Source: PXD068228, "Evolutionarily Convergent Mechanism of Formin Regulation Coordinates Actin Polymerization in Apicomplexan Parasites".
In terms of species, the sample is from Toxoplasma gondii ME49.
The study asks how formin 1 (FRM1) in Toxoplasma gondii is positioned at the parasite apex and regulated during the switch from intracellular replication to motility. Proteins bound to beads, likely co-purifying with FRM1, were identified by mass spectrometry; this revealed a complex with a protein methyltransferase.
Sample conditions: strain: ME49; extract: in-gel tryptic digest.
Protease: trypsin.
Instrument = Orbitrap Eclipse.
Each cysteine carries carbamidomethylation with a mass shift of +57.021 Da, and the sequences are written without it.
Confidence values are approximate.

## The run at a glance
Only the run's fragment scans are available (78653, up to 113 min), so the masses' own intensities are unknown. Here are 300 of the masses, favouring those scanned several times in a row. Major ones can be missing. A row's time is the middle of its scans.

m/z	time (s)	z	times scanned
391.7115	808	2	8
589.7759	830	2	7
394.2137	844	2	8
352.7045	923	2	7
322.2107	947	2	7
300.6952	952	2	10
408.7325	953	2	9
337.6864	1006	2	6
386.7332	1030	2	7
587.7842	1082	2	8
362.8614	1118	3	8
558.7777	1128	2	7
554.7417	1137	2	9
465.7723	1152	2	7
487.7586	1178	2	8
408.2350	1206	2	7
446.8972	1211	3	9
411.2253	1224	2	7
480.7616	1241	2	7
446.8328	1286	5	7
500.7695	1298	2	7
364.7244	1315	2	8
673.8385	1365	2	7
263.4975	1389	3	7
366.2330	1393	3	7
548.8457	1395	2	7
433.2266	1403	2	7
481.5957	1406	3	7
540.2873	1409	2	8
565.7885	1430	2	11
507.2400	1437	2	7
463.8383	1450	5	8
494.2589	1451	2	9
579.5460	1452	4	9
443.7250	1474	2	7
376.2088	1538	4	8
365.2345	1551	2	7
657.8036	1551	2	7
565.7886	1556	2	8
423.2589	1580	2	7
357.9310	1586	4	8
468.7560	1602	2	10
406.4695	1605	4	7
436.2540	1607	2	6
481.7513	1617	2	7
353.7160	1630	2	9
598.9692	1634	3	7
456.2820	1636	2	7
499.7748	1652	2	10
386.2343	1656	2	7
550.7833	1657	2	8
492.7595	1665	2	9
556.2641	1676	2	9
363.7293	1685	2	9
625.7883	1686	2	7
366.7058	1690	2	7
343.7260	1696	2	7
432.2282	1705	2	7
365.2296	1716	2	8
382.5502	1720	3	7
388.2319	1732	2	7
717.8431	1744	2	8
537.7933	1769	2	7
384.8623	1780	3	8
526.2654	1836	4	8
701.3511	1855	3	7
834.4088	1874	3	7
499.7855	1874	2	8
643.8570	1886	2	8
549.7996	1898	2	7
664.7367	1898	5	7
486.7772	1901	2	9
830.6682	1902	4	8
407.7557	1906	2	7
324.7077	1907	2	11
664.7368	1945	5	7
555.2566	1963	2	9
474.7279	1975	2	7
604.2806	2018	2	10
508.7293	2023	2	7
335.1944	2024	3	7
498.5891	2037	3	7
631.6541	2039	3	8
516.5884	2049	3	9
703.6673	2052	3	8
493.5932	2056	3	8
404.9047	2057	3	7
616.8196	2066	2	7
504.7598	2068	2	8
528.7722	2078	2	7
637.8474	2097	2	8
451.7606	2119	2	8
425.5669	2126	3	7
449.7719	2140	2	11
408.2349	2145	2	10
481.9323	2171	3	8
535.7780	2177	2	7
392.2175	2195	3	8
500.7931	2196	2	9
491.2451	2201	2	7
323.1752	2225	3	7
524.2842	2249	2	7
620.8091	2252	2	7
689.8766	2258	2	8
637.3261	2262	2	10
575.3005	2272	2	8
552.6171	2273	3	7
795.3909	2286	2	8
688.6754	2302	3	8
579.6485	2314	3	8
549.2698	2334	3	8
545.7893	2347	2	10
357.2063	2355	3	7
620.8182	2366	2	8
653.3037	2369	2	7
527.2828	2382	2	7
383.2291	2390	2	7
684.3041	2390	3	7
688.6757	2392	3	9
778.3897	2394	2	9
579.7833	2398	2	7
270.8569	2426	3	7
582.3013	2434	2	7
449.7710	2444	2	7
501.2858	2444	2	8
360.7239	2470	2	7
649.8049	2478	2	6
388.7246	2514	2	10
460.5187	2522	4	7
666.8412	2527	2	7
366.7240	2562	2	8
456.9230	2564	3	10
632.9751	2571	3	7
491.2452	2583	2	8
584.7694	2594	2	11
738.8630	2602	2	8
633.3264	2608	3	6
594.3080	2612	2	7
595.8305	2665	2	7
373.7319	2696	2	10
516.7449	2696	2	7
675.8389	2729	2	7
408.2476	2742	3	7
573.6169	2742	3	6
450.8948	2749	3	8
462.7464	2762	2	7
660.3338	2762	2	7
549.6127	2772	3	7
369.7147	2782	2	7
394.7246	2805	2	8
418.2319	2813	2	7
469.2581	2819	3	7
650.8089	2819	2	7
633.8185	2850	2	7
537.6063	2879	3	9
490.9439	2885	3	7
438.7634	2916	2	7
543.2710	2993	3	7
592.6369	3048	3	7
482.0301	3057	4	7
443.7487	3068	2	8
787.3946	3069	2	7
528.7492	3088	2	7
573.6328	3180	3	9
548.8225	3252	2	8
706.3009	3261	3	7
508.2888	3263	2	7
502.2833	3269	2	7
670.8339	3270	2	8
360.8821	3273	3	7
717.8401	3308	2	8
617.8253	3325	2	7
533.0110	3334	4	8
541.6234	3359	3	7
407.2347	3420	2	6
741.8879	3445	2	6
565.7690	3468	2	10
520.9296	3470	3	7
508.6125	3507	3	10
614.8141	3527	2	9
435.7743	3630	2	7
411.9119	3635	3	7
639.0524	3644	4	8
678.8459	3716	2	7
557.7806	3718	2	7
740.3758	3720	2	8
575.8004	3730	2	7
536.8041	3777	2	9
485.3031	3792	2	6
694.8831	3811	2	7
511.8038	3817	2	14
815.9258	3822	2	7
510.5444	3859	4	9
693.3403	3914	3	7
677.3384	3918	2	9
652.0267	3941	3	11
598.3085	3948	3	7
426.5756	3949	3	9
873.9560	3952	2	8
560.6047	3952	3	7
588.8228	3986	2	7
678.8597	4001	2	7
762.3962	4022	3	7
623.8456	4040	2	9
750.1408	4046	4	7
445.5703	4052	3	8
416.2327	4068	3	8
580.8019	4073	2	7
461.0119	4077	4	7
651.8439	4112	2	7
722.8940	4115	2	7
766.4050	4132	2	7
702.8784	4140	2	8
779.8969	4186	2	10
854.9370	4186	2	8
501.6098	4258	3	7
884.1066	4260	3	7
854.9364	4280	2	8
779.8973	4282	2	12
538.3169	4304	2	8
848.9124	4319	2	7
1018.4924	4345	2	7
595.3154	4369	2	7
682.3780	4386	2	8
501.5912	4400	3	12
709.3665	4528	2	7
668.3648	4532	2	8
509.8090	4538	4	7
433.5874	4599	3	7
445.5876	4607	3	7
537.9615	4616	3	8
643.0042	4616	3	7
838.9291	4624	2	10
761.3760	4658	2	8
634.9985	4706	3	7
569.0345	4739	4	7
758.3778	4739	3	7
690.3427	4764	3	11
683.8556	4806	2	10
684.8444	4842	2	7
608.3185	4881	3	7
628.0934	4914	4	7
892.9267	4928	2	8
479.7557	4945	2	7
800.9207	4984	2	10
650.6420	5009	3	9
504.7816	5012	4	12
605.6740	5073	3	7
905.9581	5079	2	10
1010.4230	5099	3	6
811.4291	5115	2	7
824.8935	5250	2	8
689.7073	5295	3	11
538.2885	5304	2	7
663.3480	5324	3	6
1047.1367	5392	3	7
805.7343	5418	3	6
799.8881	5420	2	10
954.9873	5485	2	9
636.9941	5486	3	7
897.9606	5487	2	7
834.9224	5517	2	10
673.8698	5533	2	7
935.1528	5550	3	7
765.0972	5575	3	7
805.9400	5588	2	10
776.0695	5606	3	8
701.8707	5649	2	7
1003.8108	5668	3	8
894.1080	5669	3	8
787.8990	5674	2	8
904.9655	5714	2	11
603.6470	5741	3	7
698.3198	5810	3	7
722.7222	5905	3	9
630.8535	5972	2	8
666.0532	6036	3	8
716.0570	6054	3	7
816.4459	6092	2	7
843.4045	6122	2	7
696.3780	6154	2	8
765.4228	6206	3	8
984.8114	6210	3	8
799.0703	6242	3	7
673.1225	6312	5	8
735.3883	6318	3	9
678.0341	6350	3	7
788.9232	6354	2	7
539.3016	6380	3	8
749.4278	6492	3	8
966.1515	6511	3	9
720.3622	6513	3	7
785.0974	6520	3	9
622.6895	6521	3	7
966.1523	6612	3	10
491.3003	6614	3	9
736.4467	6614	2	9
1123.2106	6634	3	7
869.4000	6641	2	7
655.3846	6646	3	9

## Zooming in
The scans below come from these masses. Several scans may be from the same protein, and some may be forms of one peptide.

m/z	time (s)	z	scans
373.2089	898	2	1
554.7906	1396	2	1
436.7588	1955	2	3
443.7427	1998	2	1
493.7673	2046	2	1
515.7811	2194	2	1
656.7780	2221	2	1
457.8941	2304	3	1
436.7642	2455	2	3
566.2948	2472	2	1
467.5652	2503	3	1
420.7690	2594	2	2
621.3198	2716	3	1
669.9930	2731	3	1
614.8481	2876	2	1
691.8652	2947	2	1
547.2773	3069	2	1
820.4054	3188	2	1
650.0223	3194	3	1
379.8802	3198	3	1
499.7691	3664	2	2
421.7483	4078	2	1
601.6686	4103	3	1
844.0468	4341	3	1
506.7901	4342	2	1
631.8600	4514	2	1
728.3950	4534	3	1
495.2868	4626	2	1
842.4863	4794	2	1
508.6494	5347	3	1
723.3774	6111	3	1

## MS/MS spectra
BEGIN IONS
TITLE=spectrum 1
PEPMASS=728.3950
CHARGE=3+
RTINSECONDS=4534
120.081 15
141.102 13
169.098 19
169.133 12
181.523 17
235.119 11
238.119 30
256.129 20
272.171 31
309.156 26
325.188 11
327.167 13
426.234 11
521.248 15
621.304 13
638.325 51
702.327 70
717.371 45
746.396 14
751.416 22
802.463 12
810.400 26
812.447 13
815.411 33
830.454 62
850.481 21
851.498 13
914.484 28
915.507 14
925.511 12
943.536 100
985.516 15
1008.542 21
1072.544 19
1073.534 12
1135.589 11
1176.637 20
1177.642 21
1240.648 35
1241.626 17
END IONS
First choice: HPSQAPVLLPASAVLPEM[+15.9949]GPR
Probability: 99%
Fragment assignments: y2 at 272.171; y6 at 702.327; y7 at 815.411; y8 at 914.484; y9 at 985.516; y10 at 1072.544; y12 at 1240.648; b2 at 235.119; b5 at 521.248; b7 at 717.371; b8 at 830.454; b9 at 943.536; y6-CH4SO at 638.325; y7-CH4SO at 751.416; y8-CH4SO at 850.481; y12-CH4SO at 1176.637; b8-H2O at 812.447; a8 at 802.463; internal AP-CO at 141.102; internal AP at 169.098; internal PAS-H2O at 238.119; internal PAS at 256.129; internal PASA at 327.167; internal PASAV at 426.234; y12-CH4SO iso1 at 1177.642

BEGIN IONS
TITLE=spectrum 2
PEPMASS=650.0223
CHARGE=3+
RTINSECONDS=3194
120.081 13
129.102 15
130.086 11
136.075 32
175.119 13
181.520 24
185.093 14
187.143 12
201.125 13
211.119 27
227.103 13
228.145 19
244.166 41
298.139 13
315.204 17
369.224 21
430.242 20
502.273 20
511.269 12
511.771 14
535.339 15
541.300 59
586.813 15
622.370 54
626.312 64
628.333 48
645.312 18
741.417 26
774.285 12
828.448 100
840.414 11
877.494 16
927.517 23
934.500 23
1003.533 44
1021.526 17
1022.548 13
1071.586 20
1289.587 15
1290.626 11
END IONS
First choice: ARPPLSPSAGSVSLSPEAPK
Probability: 99%
Fragment assignments: y2 at 244.166; y3 at 315.204; y5 at 541.300; y6 at 628.333; y7 at 741.417; y8 at 828.448; y9 at 927.517; y11 at 1071.586; b2 at 228.145; b5 at 535.339; b6 at 622.370; b9 at 877.494; b10 at 934.500; b11 2+ at 511.269; y1-H2O at 129.102; y1-NH3 at 130.086; b2-NH3 at 211.119; b9-H2O 2+ at 430.242; b11-H2O at 1003.533; b11-H2O 2+ at 502.273; internal SP at 185.093; internal LS at 201.125; internal PE at 227.103; internal PEA at 298.139; b11 2+ iso1 at 511.771

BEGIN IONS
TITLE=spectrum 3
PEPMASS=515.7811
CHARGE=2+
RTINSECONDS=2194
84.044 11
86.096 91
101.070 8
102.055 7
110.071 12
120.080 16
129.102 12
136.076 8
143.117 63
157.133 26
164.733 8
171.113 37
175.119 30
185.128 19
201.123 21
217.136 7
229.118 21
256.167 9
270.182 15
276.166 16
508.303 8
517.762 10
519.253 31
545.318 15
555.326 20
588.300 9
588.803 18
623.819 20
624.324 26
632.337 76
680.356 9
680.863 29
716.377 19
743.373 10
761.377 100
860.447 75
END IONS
First choice: GIVELNETR
Probability: 99%
Fragment assignments: y1 at 175.119; y2 at 276.166; y4 at 519.253; y5 at 632.337; y6 at 761.377; y7 at 860.447; b2 at 171.113; b3 at 270.182; y6-H2O at 743.373; a2 at 143.117; internal VE-CO at 201.123; internal VE at 229.118; imm. E-H2O at 84.044; imm. L/I at 86.096; imm. E at 102.055

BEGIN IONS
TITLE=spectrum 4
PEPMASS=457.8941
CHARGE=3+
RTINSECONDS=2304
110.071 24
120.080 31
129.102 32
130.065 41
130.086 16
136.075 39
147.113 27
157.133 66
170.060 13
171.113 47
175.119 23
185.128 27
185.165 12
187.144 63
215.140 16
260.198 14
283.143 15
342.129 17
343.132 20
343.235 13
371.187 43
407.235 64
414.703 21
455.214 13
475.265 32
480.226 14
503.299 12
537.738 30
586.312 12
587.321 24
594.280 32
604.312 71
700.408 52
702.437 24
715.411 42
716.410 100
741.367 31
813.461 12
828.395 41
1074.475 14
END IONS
First choice: ALLDMSHEATQR
Probability: 99%
Fragment assignments: y1 at 175.119; y4 at 475.265; y5 at 604.312; y6 at 741.367; y6 2+ at 371.187; y7 at 828.395; y7 2+ at 414.703; y8 2+ at 480.226; y9 at 1074.475; y9 2+ at 537.738; y10 2+ at 594.280; b2 at 185.128; a2 at 157.133; imm. H at 110.071

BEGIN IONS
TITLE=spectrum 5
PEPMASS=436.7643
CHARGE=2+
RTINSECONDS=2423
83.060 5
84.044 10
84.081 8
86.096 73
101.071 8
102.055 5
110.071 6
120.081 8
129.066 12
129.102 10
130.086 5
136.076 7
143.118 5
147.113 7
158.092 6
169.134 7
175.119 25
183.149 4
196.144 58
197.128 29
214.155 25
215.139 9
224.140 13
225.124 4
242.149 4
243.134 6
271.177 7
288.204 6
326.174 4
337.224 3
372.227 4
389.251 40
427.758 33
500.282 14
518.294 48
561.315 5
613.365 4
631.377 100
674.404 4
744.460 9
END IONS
First choice: QILETLR
Probability: 99%
Fragment assignments: y1 at 175.119; y2 at 288.204; y3 at 389.251; y4 at 518.294; y5 at 631.377; y6 at 744.460; b2 at 242.149; y1-NH3 at 158.092; y2-NH3 at 271.177; y3-NH3 at 372.227; y4-H2O at 500.282; y5-H2O at 613.365; b2-H2O at 224.140; b2-NH3 at 225.124; b3-H2O at 337.224; a1 at 101.071; a2 at 214.155; precursor-H2O 2+ at 427.758; internal TL-H2O at 197.128; internal TL at 215.139; internal LE at 243.134; imm. E-H2O at 84.044; imm. L/I at 86.096; imm. E at 102.055

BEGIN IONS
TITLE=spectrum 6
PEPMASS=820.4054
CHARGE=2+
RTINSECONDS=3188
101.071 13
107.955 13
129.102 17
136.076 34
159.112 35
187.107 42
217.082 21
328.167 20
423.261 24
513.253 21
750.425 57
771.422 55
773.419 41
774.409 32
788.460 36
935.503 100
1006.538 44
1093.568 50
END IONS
First choice: SVSEGSSAGGAPMVLYK
Probability: 90%
Fragment assignments: y3 at 423.261; y6 at 750.425; y9 at 935.503; y10 at 1006.538; y11 at 1093.568; b2 at 187.107; y1-H2O at 129.102; a2 at 159.112; internal SE at 217.082; internal PMV at 328.167; imm. Y at 136.076

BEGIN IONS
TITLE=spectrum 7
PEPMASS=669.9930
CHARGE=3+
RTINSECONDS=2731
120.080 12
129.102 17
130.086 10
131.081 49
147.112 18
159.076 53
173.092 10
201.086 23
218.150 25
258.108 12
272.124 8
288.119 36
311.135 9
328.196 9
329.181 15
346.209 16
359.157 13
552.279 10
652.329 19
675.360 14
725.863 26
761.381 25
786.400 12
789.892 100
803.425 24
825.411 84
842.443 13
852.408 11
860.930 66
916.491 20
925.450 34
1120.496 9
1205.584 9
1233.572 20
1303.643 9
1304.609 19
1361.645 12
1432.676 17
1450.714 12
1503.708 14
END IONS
First choice: SAEAAGAFAEEREETLQAK
Probability: 99%
Fragment assignments: y1 at 147.112; y2 at 218.150; y3 at 346.209; y11 at 1303.643; y11 2+ at 652.329; y12 at 1450.714; y12 2+ at 725.863; y13 2+ at 761.381; y14 2+ at 789.892; y15 2+ at 825.411; y16 2+ at 860.930; y17 2+ at 925.450; b2 at 159.076; b3 at 288.119; b4 at 359.157; y1-H2O at 129.102; y1-NH3 at 130.086; y3-H2O at 328.196; y3-NH3 at 329.181; y16-NH3 2+ at 852.408; a2 at 131.081; internal AE-CO at 173.092; internal AE at 201.086; internal AEA at 272.124; imm. F at 120.080

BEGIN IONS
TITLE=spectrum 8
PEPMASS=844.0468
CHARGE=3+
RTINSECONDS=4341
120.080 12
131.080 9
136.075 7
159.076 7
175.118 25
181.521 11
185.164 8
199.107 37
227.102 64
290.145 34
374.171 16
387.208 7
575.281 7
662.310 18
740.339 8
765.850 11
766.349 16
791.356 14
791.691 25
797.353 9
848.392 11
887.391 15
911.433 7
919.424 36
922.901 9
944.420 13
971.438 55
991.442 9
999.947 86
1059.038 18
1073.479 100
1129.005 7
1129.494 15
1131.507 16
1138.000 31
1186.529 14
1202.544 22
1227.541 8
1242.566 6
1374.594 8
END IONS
First choice: SAPEFGPAGADRGDAPDAWSLGDDR
Probability: 99%
Fragment assignments: y1 at 175.118; y2 at 290.145; y5 at 575.281; y6 at 662.310; y7 at 848.392; y8 at 919.424; y10 at 1131.507; y11 at 1202.544; y13 at 1374.594; y14 2+ at 765.850; y17 2+ at 887.391; y18 2+ at 922.901; y19 2+ at 971.438; y20 2+ at 999.947; y21 2+ at 1073.479; y22 2+ at 1138.000; y23 2+ at 1186.529; y23 3+ at 791.356; b2 at 159.076; y20-NH3 2+ at 991.442; y22-H2O 2+ at 1129.005; y22-NH3 2+ at 1129.494; b17-H2O 2+ at 797.353; a2 at 131.080; internal PE-CO at 199.107; internal PE at 227.102; internal PEF at 374.171; imm. F at 120.080; y14 2+ iso1 at 766.349; y23 3+ iso1 at 791.691

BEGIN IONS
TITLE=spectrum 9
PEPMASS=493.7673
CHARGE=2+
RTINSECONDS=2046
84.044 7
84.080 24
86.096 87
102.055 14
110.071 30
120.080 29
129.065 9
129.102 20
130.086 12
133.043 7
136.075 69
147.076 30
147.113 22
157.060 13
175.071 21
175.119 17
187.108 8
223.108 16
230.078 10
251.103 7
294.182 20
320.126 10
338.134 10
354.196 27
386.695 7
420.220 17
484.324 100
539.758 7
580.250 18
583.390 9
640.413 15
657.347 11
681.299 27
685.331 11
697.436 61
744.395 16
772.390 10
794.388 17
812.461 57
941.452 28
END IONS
First choice: SSDGGVPVLR
Probability: 99%
Fragment assignments: y1 at 175.119; y4 at 484.324; y5 at 583.390; y6 at 640.413; y7 at 697.436; y8 at 812.461; b2 at 175.071; b2-H2O at 157.060; a2 at 147.076; internal DGG at 230.078; imm. L/I at 86.096
Probably mixed in: LGTEHFITCSTGR (3+), giving y4 at 420.220; y5 at 580.250; y6 at 681.299; b6 at 685.331; y8 at 941.452

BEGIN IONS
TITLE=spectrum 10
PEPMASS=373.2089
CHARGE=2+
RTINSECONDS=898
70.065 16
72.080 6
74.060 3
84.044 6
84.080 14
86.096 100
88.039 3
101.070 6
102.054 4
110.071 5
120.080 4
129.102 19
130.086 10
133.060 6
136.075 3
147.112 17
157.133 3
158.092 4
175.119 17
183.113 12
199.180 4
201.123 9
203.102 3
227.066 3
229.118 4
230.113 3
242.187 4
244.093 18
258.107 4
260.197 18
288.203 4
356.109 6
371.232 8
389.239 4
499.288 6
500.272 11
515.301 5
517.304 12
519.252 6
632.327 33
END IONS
First choice: LDAEGLK
Probability: 65%
Fragment assignments: y1 at 147.112; y2 at 260.197; y5 at 517.304; y6 at 632.327; b2 at 229.118; y1-H2O at 129.102; y1-NH3 at 130.086; y2-H2O at 242.187; y5-H2O at 499.288; y5-NH3 at 500.272; a2 at 201.123; internal AEG at 258.107; imm. E-H2O at 84.044; imm. K-NH3 at 84.080; imm. L/I at 86.096; imm. D at 88.039; imm. E at 102.054

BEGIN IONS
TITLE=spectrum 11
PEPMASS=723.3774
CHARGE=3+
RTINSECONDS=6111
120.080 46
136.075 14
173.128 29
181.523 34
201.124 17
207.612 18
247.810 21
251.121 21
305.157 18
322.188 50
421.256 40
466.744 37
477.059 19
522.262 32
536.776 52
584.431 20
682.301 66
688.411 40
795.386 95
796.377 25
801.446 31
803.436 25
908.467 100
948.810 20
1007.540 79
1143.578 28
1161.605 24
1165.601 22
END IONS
First choice: AHLVPAVDEASAVLLCEAFR
Probability: 98%
Fragment assignments: y4 at 522.262; y5 at 682.301; y6 at 795.386; y7 at 908.467; y8 at 1007.540; y10 at 1165.601; b3 at 322.188; b4 at 421.256; b7 at 688.411; b8 at 803.436; b9 2+ at 466.744; b12 at 1161.605; y2-NH3 at 305.157; b11-H2O 2+ at 536.776; b12-H2O at 1143.578; imm. F at 120.080

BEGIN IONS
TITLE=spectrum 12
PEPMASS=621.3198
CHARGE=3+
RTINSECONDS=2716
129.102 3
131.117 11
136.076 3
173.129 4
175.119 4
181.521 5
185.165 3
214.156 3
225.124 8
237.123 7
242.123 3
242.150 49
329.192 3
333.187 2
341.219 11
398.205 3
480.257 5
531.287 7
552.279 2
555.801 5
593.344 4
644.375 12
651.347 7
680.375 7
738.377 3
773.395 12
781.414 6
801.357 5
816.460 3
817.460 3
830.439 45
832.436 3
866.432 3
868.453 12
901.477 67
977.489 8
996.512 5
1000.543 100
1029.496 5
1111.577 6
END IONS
First choice: KPGDPGVSQQSTSLFSAR
Probability: 90%
Fragment assignments: y1 at 175.119; y3 at 333.187; y4 at 480.257; y5 at 593.344; y6 at 680.375; y7 at 781.414; y8 at 868.453; y9 at 996.512; b4 at 398.205; b6 at 552.279; b7 at 651.347; b8 at 738.377; b9 at 866.432

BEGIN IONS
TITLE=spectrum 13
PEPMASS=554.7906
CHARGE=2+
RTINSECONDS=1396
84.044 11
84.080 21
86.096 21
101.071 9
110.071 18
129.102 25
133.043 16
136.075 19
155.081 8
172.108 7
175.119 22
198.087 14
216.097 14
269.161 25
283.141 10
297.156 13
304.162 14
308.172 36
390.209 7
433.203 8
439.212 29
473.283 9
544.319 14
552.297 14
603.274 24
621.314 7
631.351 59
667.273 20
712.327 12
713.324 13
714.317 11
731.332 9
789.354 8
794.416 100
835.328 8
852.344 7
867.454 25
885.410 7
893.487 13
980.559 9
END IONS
First choice: GGTVYSAAVQR
Probability: 99%
Fragment assignments: y1 at 175.119; y4 at 473.283; y5 at 544.319; y6 at 631.351; y7 at 794.416; y8 at 893.487; b3 at 216.097; b3-H2O at 198.087; b4-H2O at 297.156; imm. Q-NH3 at 84.044; imm. Q at 101.071; imm. Y at 136.075
Probably mixed in: AVHMICPGQSM[+15.9949]EER (3+), giving y2 at 304.162; b3 at 308.172; y3 at 433.203; b4 at 439.212; b5 at 552.297; y5 at 667.273; b6 at 712.327

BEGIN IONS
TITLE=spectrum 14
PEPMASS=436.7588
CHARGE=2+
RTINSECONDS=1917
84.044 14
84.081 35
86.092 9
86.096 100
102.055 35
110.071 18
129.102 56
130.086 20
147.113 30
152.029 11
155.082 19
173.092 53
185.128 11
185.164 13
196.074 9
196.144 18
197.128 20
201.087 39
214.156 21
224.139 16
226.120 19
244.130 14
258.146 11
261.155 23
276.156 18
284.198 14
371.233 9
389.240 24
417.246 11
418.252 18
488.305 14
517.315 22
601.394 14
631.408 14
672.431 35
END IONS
First choice: AEALVLEK
Probability: 99%
Fragment assignments: y1 at 147.113; y2 at 276.156; y3 at 389.240; y4 at 488.305; y5 at 601.394; y6 at 672.431; b2 at 201.087; y1-H2O at 129.102; y1-NH3 at 130.086; y2-H2O at 258.146; y3-H2O at 371.233; a2 at 173.092; a3 at 244.130; internal AL at 185.128; internal ALV at 284.198; imm. E-H2O at 84.044; imm. K-NH3 at 84.081; imm. L/I at 86.096; imm. E at 102.055

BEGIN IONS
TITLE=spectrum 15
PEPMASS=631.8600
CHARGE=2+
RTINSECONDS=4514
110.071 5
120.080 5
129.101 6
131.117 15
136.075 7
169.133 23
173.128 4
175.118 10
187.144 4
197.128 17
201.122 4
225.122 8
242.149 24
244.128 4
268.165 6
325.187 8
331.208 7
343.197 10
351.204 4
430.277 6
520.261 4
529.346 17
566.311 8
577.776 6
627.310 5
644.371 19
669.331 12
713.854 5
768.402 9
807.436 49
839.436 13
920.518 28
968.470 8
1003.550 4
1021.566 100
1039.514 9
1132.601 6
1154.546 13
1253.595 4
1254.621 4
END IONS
First choice: LQTLYDVVGVR
Probability: 99%
Fragment assignments: y1 at 175.118; y3 at 331.208; y4 at 430.277; y5 at 529.346; y6 at 644.371; y7 at 807.436; y8 at 920.518; y9 at 1021.566; b2 at 242.149; b3 at 343.197; y9-H2O at 1003.550; y10-NH3 at 1132.601; y10-H2O 2+ at 566.311; b2-NH3 at 225.122; b3-H2O at 325.187; imm. Y at 136.075

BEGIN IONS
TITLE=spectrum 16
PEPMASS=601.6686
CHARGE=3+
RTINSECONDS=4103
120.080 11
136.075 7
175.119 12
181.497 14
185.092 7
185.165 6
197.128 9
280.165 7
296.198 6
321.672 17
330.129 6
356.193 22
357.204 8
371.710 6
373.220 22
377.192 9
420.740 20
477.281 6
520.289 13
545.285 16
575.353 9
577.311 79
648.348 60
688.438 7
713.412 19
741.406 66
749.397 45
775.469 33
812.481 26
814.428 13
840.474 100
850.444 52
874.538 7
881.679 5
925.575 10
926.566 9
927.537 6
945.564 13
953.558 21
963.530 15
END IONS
First choice: GYRPAPVVLTTAGFPTR
Probability: 99%
Fragment assignments: y1 at 175.119; y3 at 373.220; y4 at 520.289; y5 at 577.311; y6 at 648.348; y7 at 749.397; y8 at 850.444; y9 at 963.530; b3 at 377.192; b5 at 545.285; b6 2+ at 321.672; b7 at 741.406; b8 at 840.474; b8 2+ at 420.740; b9 at 953.558; b9 2+ at 477.281; y3-NH3 at 356.193; a7 at 713.412; a8 at 812.481; internal PV at 197.128; internal PVV at 296.198; imm. F at 120.080; imm. Y at 136.075

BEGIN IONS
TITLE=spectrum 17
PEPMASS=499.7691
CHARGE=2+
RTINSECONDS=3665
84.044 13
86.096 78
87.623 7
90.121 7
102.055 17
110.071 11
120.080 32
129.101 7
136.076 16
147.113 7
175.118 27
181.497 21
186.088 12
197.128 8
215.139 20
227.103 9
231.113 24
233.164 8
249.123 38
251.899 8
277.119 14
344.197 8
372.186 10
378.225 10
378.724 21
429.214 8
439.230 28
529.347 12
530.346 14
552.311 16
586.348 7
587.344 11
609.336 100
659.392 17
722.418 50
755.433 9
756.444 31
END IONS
First choice: EFIGLYTR
Probability: 99%
Fragment assignments: y1 at 175.118; y3 at 439.230; y4 at 552.311; y5 at 609.336; y6 at 722.418; b2 at 277.119; b3-H2O at 372.186; b4-H2O at 429.214; a1 at 102.055; a2 at 249.123; imm. E-H2O at 84.044; imm. L/I at 86.096; imm. F at 120.080; imm. Y at 136.076

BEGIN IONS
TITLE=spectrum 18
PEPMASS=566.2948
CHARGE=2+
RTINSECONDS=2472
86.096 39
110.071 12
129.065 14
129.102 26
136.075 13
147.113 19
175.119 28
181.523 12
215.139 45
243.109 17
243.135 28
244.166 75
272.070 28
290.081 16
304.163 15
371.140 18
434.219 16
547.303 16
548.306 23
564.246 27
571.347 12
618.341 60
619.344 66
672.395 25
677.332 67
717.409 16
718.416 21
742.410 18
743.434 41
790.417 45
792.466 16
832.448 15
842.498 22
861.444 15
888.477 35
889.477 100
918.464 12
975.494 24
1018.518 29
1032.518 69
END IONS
First choice: VGGGAIIMEER
Probability: 99%
Fragment assignments: y1 at 175.119; y2 at 304.163; y4 at 564.246; y5 at 677.332; y6 at 790.417; y7 at 861.444; y8 at 918.464; y9 at 975.494; y10 at 1032.518; a2 at 129.102; internal GGGA at 243.109; imm. L/I at 86.096
Probably mixed in: LEGNVALVCR (2+), giving b2 at 243.135; y3 at 434.219; y4 at 547.303; y5 at 618.341; y6 at 717.409; y8 at 888.477

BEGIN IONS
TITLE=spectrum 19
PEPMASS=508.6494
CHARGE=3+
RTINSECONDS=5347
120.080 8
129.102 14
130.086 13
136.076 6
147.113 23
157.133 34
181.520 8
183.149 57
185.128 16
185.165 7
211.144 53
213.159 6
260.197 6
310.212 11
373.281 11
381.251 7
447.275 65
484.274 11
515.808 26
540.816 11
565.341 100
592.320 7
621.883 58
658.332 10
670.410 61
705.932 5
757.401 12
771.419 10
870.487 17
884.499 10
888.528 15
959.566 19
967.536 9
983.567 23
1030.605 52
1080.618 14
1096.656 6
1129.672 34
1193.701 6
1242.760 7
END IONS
First choice: LAPLVAAFRPDLLK
Probability: 99%
Fragment assignments: y1 at 147.113; y2 at 260.197; y3 at 373.281; y7 at 888.528; y8 at 959.566; y9 at 1030.605; y9 2+ at 515.808; y10 at 1129.672; y10 2+ at 565.341; y11 at 1242.760; y11 2+ at 621.883; y12 2+ at 670.410; y12 3+ at 447.275; y13 2+ at 705.932; b2 at 185.128; y1-H2O at 129.102; y1-NH3 at 130.086; a2 at 157.133; internal PL-CO at 183.149; internal LV-CO at 185.165; internal PL at 211.144; internal LV at 213.159; internal PLV at 310.212; internal APLV at 381.251; imm. F at 120.080

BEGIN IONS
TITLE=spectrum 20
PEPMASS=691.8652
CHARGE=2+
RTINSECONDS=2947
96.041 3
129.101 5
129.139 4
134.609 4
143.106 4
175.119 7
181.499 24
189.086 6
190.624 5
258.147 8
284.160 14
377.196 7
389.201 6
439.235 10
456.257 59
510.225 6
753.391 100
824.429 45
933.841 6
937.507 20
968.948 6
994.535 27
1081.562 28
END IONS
First choice: STLSGLAPAEPPSR
Probability: 99%
Fragment assignments: y1 at 175.119; y4 at 456.257; y7 at 753.391; y7 2+ at 377.196; y8 at 824.429; y9 at 937.507; y10 at 994.535; y11 at 1081.562; b2 at 189.086; b4 at 389.201; y4-NH3 at 439.235; b3-H2O at 284.160; internal LSG at 258.147

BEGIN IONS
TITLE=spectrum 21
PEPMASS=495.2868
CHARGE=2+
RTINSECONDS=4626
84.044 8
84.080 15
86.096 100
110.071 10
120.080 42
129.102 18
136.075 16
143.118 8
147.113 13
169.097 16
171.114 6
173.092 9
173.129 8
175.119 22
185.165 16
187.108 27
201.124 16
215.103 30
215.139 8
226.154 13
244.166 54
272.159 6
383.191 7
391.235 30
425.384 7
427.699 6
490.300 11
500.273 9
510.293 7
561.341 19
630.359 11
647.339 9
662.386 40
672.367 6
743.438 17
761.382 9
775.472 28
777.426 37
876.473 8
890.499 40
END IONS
First choice: VDLTAVFPK
Probability: 99%
Fragment assignments: y1 at 147.113; y2 at 244.166; y3 at 391.235; y4 at 490.300; y5 at 561.341; y6 at 662.386; y7 at 775.472; y8 at 890.499; b2 at 215.103; b5 at 500.273; y1-H2O at 129.102; y2-H2O at 226.154; a2 at 187.108; internal AV-CO at 143.118; internal AV at 171.114; internal TA at 173.092; internal LT at 215.139; internal TAV at 272.159; imm. K-NH3 at 84.080; imm. L/I at 86.096; imm. F at 120.080

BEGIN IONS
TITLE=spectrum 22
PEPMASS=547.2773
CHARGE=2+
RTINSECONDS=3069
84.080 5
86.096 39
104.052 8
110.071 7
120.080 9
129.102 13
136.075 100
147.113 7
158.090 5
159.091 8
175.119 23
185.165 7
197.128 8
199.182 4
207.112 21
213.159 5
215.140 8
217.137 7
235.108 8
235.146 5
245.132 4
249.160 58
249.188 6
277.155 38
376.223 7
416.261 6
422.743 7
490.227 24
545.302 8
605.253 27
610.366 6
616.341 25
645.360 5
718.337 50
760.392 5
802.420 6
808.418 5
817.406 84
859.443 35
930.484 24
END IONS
First choice: YAGWAELQR
Probability: 99%
Fragment assignments: y1 at 175.119; y3 at 416.261; y4 at 545.302; y5 at 616.341; y6 at 802.420; y7 at 859.443; y8 at 930.484; b2 at 235.108; y1-NH3 at 158.090; a2 at 207.112; imm. L/I at 86.096; imm. Y at 136.075; imm. W at 159.091

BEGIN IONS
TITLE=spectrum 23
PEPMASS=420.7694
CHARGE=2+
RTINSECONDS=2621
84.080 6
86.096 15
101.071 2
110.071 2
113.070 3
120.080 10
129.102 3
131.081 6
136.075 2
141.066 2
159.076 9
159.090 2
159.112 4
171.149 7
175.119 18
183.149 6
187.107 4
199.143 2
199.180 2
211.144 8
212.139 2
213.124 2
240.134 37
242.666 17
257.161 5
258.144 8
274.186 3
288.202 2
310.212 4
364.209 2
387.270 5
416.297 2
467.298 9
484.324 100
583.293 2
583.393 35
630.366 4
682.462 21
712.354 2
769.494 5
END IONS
First choice: ASVVPLVR
Probability: 99%
Fragment assignments: y1 at 175.119; y2 at 274.186; y3 at 387.270; y4 at 484.324; y4 2+ at 242.666; y5 at 583.393; y6 at 682.462; y7 at 769.494; b2 at 159.076; b3 at 258.144; y2-NH3 at 257.161; y4-NH3 at 467.298; b2-H2O at 141.066; b3-H2O at 240.134; a2 at 131.081; internal SV-CO at 159.112; internal VV-CO at 171.149; internal PL-CO at 183.149; internal SV at 187.107; internal VV at 199.143; internal PL at 211.144; internal VPL at 310.212; imm. L/I at 86.096

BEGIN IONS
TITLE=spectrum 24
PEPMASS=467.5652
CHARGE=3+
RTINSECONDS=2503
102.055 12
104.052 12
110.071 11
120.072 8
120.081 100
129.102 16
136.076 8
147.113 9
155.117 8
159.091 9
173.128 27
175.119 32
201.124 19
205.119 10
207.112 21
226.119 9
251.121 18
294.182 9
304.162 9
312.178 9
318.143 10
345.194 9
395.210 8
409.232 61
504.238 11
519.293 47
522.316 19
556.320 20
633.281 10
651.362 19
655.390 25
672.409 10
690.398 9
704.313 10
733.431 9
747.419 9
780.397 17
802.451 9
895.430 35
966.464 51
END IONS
First choice: FSTVADEELPHR
Probability: 99%
Fragment assignments: y1 at 175.119; y2 at 312.178; y3 at 409.232; y3 2+ at 205.119; y4 at 522.316; y5 at 651.362; y6 at 780.397; y7 at 895.430; y8 at 966.464; b3-H2O at 318.143; a2 at 207.112; internal TV-CO at 173.128; internal TV at 201.124; imm. E at 102.055; imm. H at 110.071; imm. F at 120.081

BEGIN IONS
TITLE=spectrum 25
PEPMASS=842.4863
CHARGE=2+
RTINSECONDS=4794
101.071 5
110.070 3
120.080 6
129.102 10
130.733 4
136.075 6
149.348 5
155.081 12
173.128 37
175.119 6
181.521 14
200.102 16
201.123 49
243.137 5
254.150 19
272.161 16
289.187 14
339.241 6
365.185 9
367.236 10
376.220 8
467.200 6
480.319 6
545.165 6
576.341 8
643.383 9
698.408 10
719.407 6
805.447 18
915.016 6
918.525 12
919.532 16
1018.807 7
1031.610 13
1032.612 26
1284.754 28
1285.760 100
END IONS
First choice: SLAQPGVLLSAATVSAAK
Probability: 99%
Fragment assignments: y3 at 289.187; y4 at 376.220; y6 at 576.341; y9 at 805.447; y10 at 918.525; y11 at 1031.610; y14 at 1284.754; b2 at 201.123; b3 at 272.161; y1-H2O at 129.102; y15-NH3 2+ at 698.408; b3-H2O at 254.150; a2 at 173.128; internal PG at 155.081; internal AQ at 200.102; internal PGVL at 367.236; internal PGVLL at 480.319; imm. Q at 101.071

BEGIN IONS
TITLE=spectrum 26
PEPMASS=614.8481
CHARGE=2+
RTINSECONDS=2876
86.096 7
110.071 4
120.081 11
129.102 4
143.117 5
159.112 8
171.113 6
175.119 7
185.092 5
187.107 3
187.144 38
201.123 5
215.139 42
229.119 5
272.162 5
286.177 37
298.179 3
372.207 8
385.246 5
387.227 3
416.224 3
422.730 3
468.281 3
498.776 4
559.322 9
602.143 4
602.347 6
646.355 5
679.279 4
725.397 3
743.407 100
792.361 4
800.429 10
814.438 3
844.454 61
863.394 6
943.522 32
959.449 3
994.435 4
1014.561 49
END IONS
First choice: TLAVTPSPSLSR
Probability: 99%
Fragment assignments: y1 at 175.119; y5 at 559.322; y6 at 646.355; y7 at 743.407; y7 2+ at 372.207; y8 at 844.454; y8 2+ at 422.730; y9 at 943.522; y10 at 1014.561; b2 at 215.139; b3 at 286.177; b4 at 385.246; y7-H2O at 725.397; y10-H2O 2+ at 498.776; b5-H2O at 468.281; a2 at 187.144; internal AV-CO at 143.117; internal AV at 171.113; internal PS at 185.092; internal VT at 201.123; internal AVT at 272.162; internal VTP at 298.179; imm. L/I at 86.096

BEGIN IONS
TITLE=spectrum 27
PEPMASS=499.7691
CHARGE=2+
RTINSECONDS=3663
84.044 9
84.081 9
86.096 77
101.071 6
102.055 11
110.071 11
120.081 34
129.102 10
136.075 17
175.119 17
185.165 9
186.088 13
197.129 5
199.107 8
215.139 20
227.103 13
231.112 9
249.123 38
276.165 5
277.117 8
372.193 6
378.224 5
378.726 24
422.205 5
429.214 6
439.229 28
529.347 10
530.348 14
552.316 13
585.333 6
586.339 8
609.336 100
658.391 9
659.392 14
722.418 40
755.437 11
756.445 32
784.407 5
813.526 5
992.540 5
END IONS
Same precursor as scan 17 and at about the same time. Shared peaks include scan 17's b2, y1, y3, y4, y5 and y6.
First choice: EFIGLYTR
Probability: 99%
Fragment assignments: y1 at 175.119; y2 at 276.165; y3 at 439.229; y4 at 552.316; y5 at 609.336; y6 at 722.418; b2 at 277.117; y3-NH3 at 422.205; b3-H2O at 372.193; b4-H2O at 429.214; a1 at 102.055; a2 at 249.123; imm. E-H2O at 84.044; imm. L/I at 86.096; imm. F at 120.081; imm. Y at 136.075

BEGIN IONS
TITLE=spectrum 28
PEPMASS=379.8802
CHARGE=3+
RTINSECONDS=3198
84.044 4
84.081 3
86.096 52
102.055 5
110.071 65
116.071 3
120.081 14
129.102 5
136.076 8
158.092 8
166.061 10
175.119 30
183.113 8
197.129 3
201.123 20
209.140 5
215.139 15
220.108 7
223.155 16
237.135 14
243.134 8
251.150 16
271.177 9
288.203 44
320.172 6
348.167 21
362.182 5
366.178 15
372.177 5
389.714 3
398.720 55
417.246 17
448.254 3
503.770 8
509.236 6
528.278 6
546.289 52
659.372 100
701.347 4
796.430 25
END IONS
First choice: LEVHLEELR
Probability: 99%
Fragment assignments: y1 at 175.119; y2 at 288.203; y3 at 417.246; y4 at 546.289; y5 at 659.372; y6 at 796.430; y6 2+ at 398.720; y7 2+ at 448.254; b2 at 243.134; y1-NH3 at 158.092; y2-NH3 at 271.177; y4-H2O at 528.278; y6-H2O 2+ at 389.714; y8-H2O 2+ at 503.770; a2 at 215.139; internal VH-CO at 209.140; internal HL-CO at 223.155; internal VH at 237.135; internal HL at 251.150; internal EVH-H2O at 348.167; internal EVH at 366.178; internal LEE at 372.177; internal HLEE at 509.236; imm. E-H2O at 84.044; imm. L/I at 86.096; imm. E at 102.055; imm. H at 110.071

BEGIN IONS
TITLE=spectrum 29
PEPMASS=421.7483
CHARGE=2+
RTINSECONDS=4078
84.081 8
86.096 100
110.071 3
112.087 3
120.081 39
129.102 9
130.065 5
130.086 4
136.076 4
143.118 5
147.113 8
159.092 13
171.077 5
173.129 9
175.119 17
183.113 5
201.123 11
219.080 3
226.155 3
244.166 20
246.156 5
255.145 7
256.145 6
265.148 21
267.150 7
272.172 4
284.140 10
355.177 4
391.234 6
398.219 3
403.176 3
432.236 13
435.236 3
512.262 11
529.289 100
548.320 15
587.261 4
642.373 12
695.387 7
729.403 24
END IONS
First choice: LSIPWAR
Probability: 99%
Fragment assignments: y1 at 175.119; y2 at 246.156; y3 at 432.236; y4 at 529.289; y4 2+ at 265.148; y5 at 642.373; y6 at 729.403; b2 at 201.123; y4-NH3 at 512.262; b2-H2O at 183.113; a2 at 173.129; internal PW-CO at 256.145; internal PW at 284.140; internal PWA at 355.177; imm. L/I at 86.096; imm. R-NH3 at 112.087; imm. W at 159.092

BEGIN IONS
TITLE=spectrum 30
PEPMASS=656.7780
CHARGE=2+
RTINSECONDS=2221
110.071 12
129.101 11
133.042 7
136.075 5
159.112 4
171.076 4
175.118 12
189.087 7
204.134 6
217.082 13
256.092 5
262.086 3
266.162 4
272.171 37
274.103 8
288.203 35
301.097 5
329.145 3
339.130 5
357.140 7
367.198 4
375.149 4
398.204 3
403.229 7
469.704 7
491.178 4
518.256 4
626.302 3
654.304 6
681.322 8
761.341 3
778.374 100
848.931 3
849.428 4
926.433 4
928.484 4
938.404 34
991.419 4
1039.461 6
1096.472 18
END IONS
First choice: TDGTCPYDDLR
Probability: 99%
Fragment assignments: y1 at 175.118; y2 at 288.203; y3 at 403.229; y4 at 518.256; y5 at 681.322; y6 at 778.374; y7 at 938.404; y7 2+ at 469.704; y8 at 1039.461; y9 at 1096.472; b2 at 217.082; b3 at 274.103; b4 at 375.149; y6-NH3 at 761.341; b3-H2O at 256.092; b4-H2O at 357.140; a2 at 189.087; internal TC at 262.086; internal PYDD at 491.178; imm. C(cam) at 133.042; imm. Y at 136.075

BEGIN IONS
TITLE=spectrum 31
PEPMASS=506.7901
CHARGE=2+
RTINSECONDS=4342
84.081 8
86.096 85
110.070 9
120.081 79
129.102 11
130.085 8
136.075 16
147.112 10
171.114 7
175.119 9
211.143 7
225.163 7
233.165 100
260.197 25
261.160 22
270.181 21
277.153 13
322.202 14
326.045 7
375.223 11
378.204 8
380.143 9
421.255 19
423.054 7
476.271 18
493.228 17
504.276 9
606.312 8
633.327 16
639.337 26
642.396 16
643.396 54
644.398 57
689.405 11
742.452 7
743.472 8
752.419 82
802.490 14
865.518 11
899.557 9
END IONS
First choice: FILYTDLK
Probability: 99%
Fragment assignments: y1 at 147.112; y2 at 260.197; y3 at 375.223; y4 at 476.271; y5 at 639.337; y6 at 752.419; b2 at 261.160; y1-H2O at 129.102; y1-NH3 at 130.085; a2 at 233.165; internal LY at 277.153; internal LYT at 378.204; internal YTD at 380.143; internal LYTD at 493.228; imm. K-NH3 at 84.081; imm. L/I at 86.096; imm. F at 120.081; imm. Y at 136.075

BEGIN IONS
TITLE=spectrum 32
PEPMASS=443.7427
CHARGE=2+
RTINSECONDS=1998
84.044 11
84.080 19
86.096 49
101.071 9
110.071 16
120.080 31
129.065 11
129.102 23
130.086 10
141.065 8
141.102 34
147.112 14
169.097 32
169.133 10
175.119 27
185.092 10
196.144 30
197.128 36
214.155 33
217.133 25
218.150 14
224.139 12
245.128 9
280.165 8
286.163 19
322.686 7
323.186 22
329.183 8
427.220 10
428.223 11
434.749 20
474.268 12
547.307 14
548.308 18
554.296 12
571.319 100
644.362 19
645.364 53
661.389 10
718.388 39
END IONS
First choice: APFPVAER
Probability: 99%
Fragment assignments: y1 at 175.119; y4 at 474.268; y5 at 571.319; y5 2+ at 286.163; y6 at 718.388; b2 at 169.097; y5-NH3 at 554.296; a2 at 141.102; imm. E-H2O at 84.044; imm. F at 120.080

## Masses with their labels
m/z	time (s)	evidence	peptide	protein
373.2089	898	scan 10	LDAEGLK (uncertain)	Chorein N-terminal domain-containing protein (S8F0C5), if the peptide is right
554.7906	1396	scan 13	GGTVYSAAVQR	Chorein N-terminal domain-containing protein (S8F0C5)
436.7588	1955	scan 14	AEALVLEK	Chorein N-terminal domain-containing protein (S8F0C5)
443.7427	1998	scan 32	APFPVAER	Chorein N-terminal domain-containing protein (S8F0C5)
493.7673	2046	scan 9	SSDGGVPVLR	Chorein N-terminal domain-containing protein (S8F0C5)
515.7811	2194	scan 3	GIVELNETR	Chorein N-terminal domain-containing protein (S8F0C5)
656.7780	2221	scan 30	TDGTCPYDDLR	Chorein N-terminal domain-containing protein (S8F0C5)
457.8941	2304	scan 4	ALLDMSHEATQR	Chorein N-terminal domain-containing protein (S8F0C5)
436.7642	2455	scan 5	QILETLR	Chorein N-terminal domain-containing protein (S8F0C5)
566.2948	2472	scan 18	VGGGAIIMEER	Chorein N-terminal domain-containing protein (S8F0C5)
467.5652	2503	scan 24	FSTVADEELPHR	Chorein N-terminal domain-containing protein (S8F0C5)
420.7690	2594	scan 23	ASVVPLVR	Chorein N-terminal domain-containing protein (S8F0C5)
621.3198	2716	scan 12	KPGDPGVSQQSTSLFSAR	Chorein N-terminal domain-containing protein (S8F0C5)
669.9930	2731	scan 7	SAEAAGAFAEEREETLQAK	Chorein N-terminal domain-containing protein (S8F0C5)
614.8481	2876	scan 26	TLAVTPSPSLSR	Chorein N-terminal domain-containing protein (S8F0C5)
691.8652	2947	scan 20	STLSGLAPAEPPSR	Chorein N-terminal domain-containing protein (S8F0C5)
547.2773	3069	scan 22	YAGWAELQR	Chorein N-terminal domain-containing protein (S8F0C5)
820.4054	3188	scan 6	SVSEGSSAGGAPMVLYK	Chorein N-terminal domain-containing protein (S8F0C5)
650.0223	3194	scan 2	ARPPLSPSAGSVSLSPEAPK	Chorein N-terminal domain-containing protein (S8F0C5)
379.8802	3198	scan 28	LEVHLEELR	Chorein N-terminal domain-containing protein (S8F0C5)
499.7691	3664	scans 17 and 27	EFIGLYTR	Chorein N-terminal domain-containing protein (S8F0C5)
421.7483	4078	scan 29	LSIPWAR	Chorein N-terminal domain-containing protein (S8F0C5)
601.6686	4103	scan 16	GYRPAPVVLTTAGFPTR	Chorein N-terminal domain-containing protein (S8F0C5)
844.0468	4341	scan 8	SAPEFGPAGADRGDAPDAWSLGDDR	Chorein N-terminal domain-containing protein (S8F0C5)
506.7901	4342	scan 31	FILYTDLK	Chorein N-terminal domain-containing protein (S8F0C5)
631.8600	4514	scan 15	LQTLYDVVGVR	Chorein N-terminal domain-containing protein (S8F0C5)
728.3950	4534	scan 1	HPSQAPVLLPASAVLPEM[+15.9949]GPR	Chorein N-terminal domain-containing protein (S8F0C5)
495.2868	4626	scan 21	VDLTAVFPK	Chorein N-terminal domain-containing protein (S8F0C5)
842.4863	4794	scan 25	SLAQPGVLLSAATVSAAK	Chorein N-terminal domain-containing protein (S8F0C5)
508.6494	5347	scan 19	LAPLVAAFRPDLLK	Chorein N-terminal domain-containing protein (S8F0C5)
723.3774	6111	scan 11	AHLVPAVDEASAVLLCEAFR	Chorein N-terminal domain-containing protein (S8F0C5)

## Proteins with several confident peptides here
- Scans 1, 2, 3, 4, 5, 6, 7, 8, 9, 11, 12, 13, 14, 15, 16, 17, 18, 19, 20, 21, 22, 23, 24, 25, 26, 27, 28, 29, 30, 31 and 32: 30 peptides of Chorein N-terminal domain-containing protein (TGME49_291180, S8F0C5). These scans cover residues 66-72, 196-212, 322-340, 403-414, 443-450, 472-482, 824-837, 938-948, 985-1004, 1127-1144, 1211-1234, 1253-1261, 1322-1341, 1366-1374, 1428-1434, 1444-1452, 1630-1640, 1671-1688, 1805-1816, 1940-1947, 2074-2090, 2347-2371, 2428-2439, 2467-2487, 2502-2509, 2624-2643, 2664-2671 and 2916-2923 of its 5354 residues. Scan 10 may belong here too.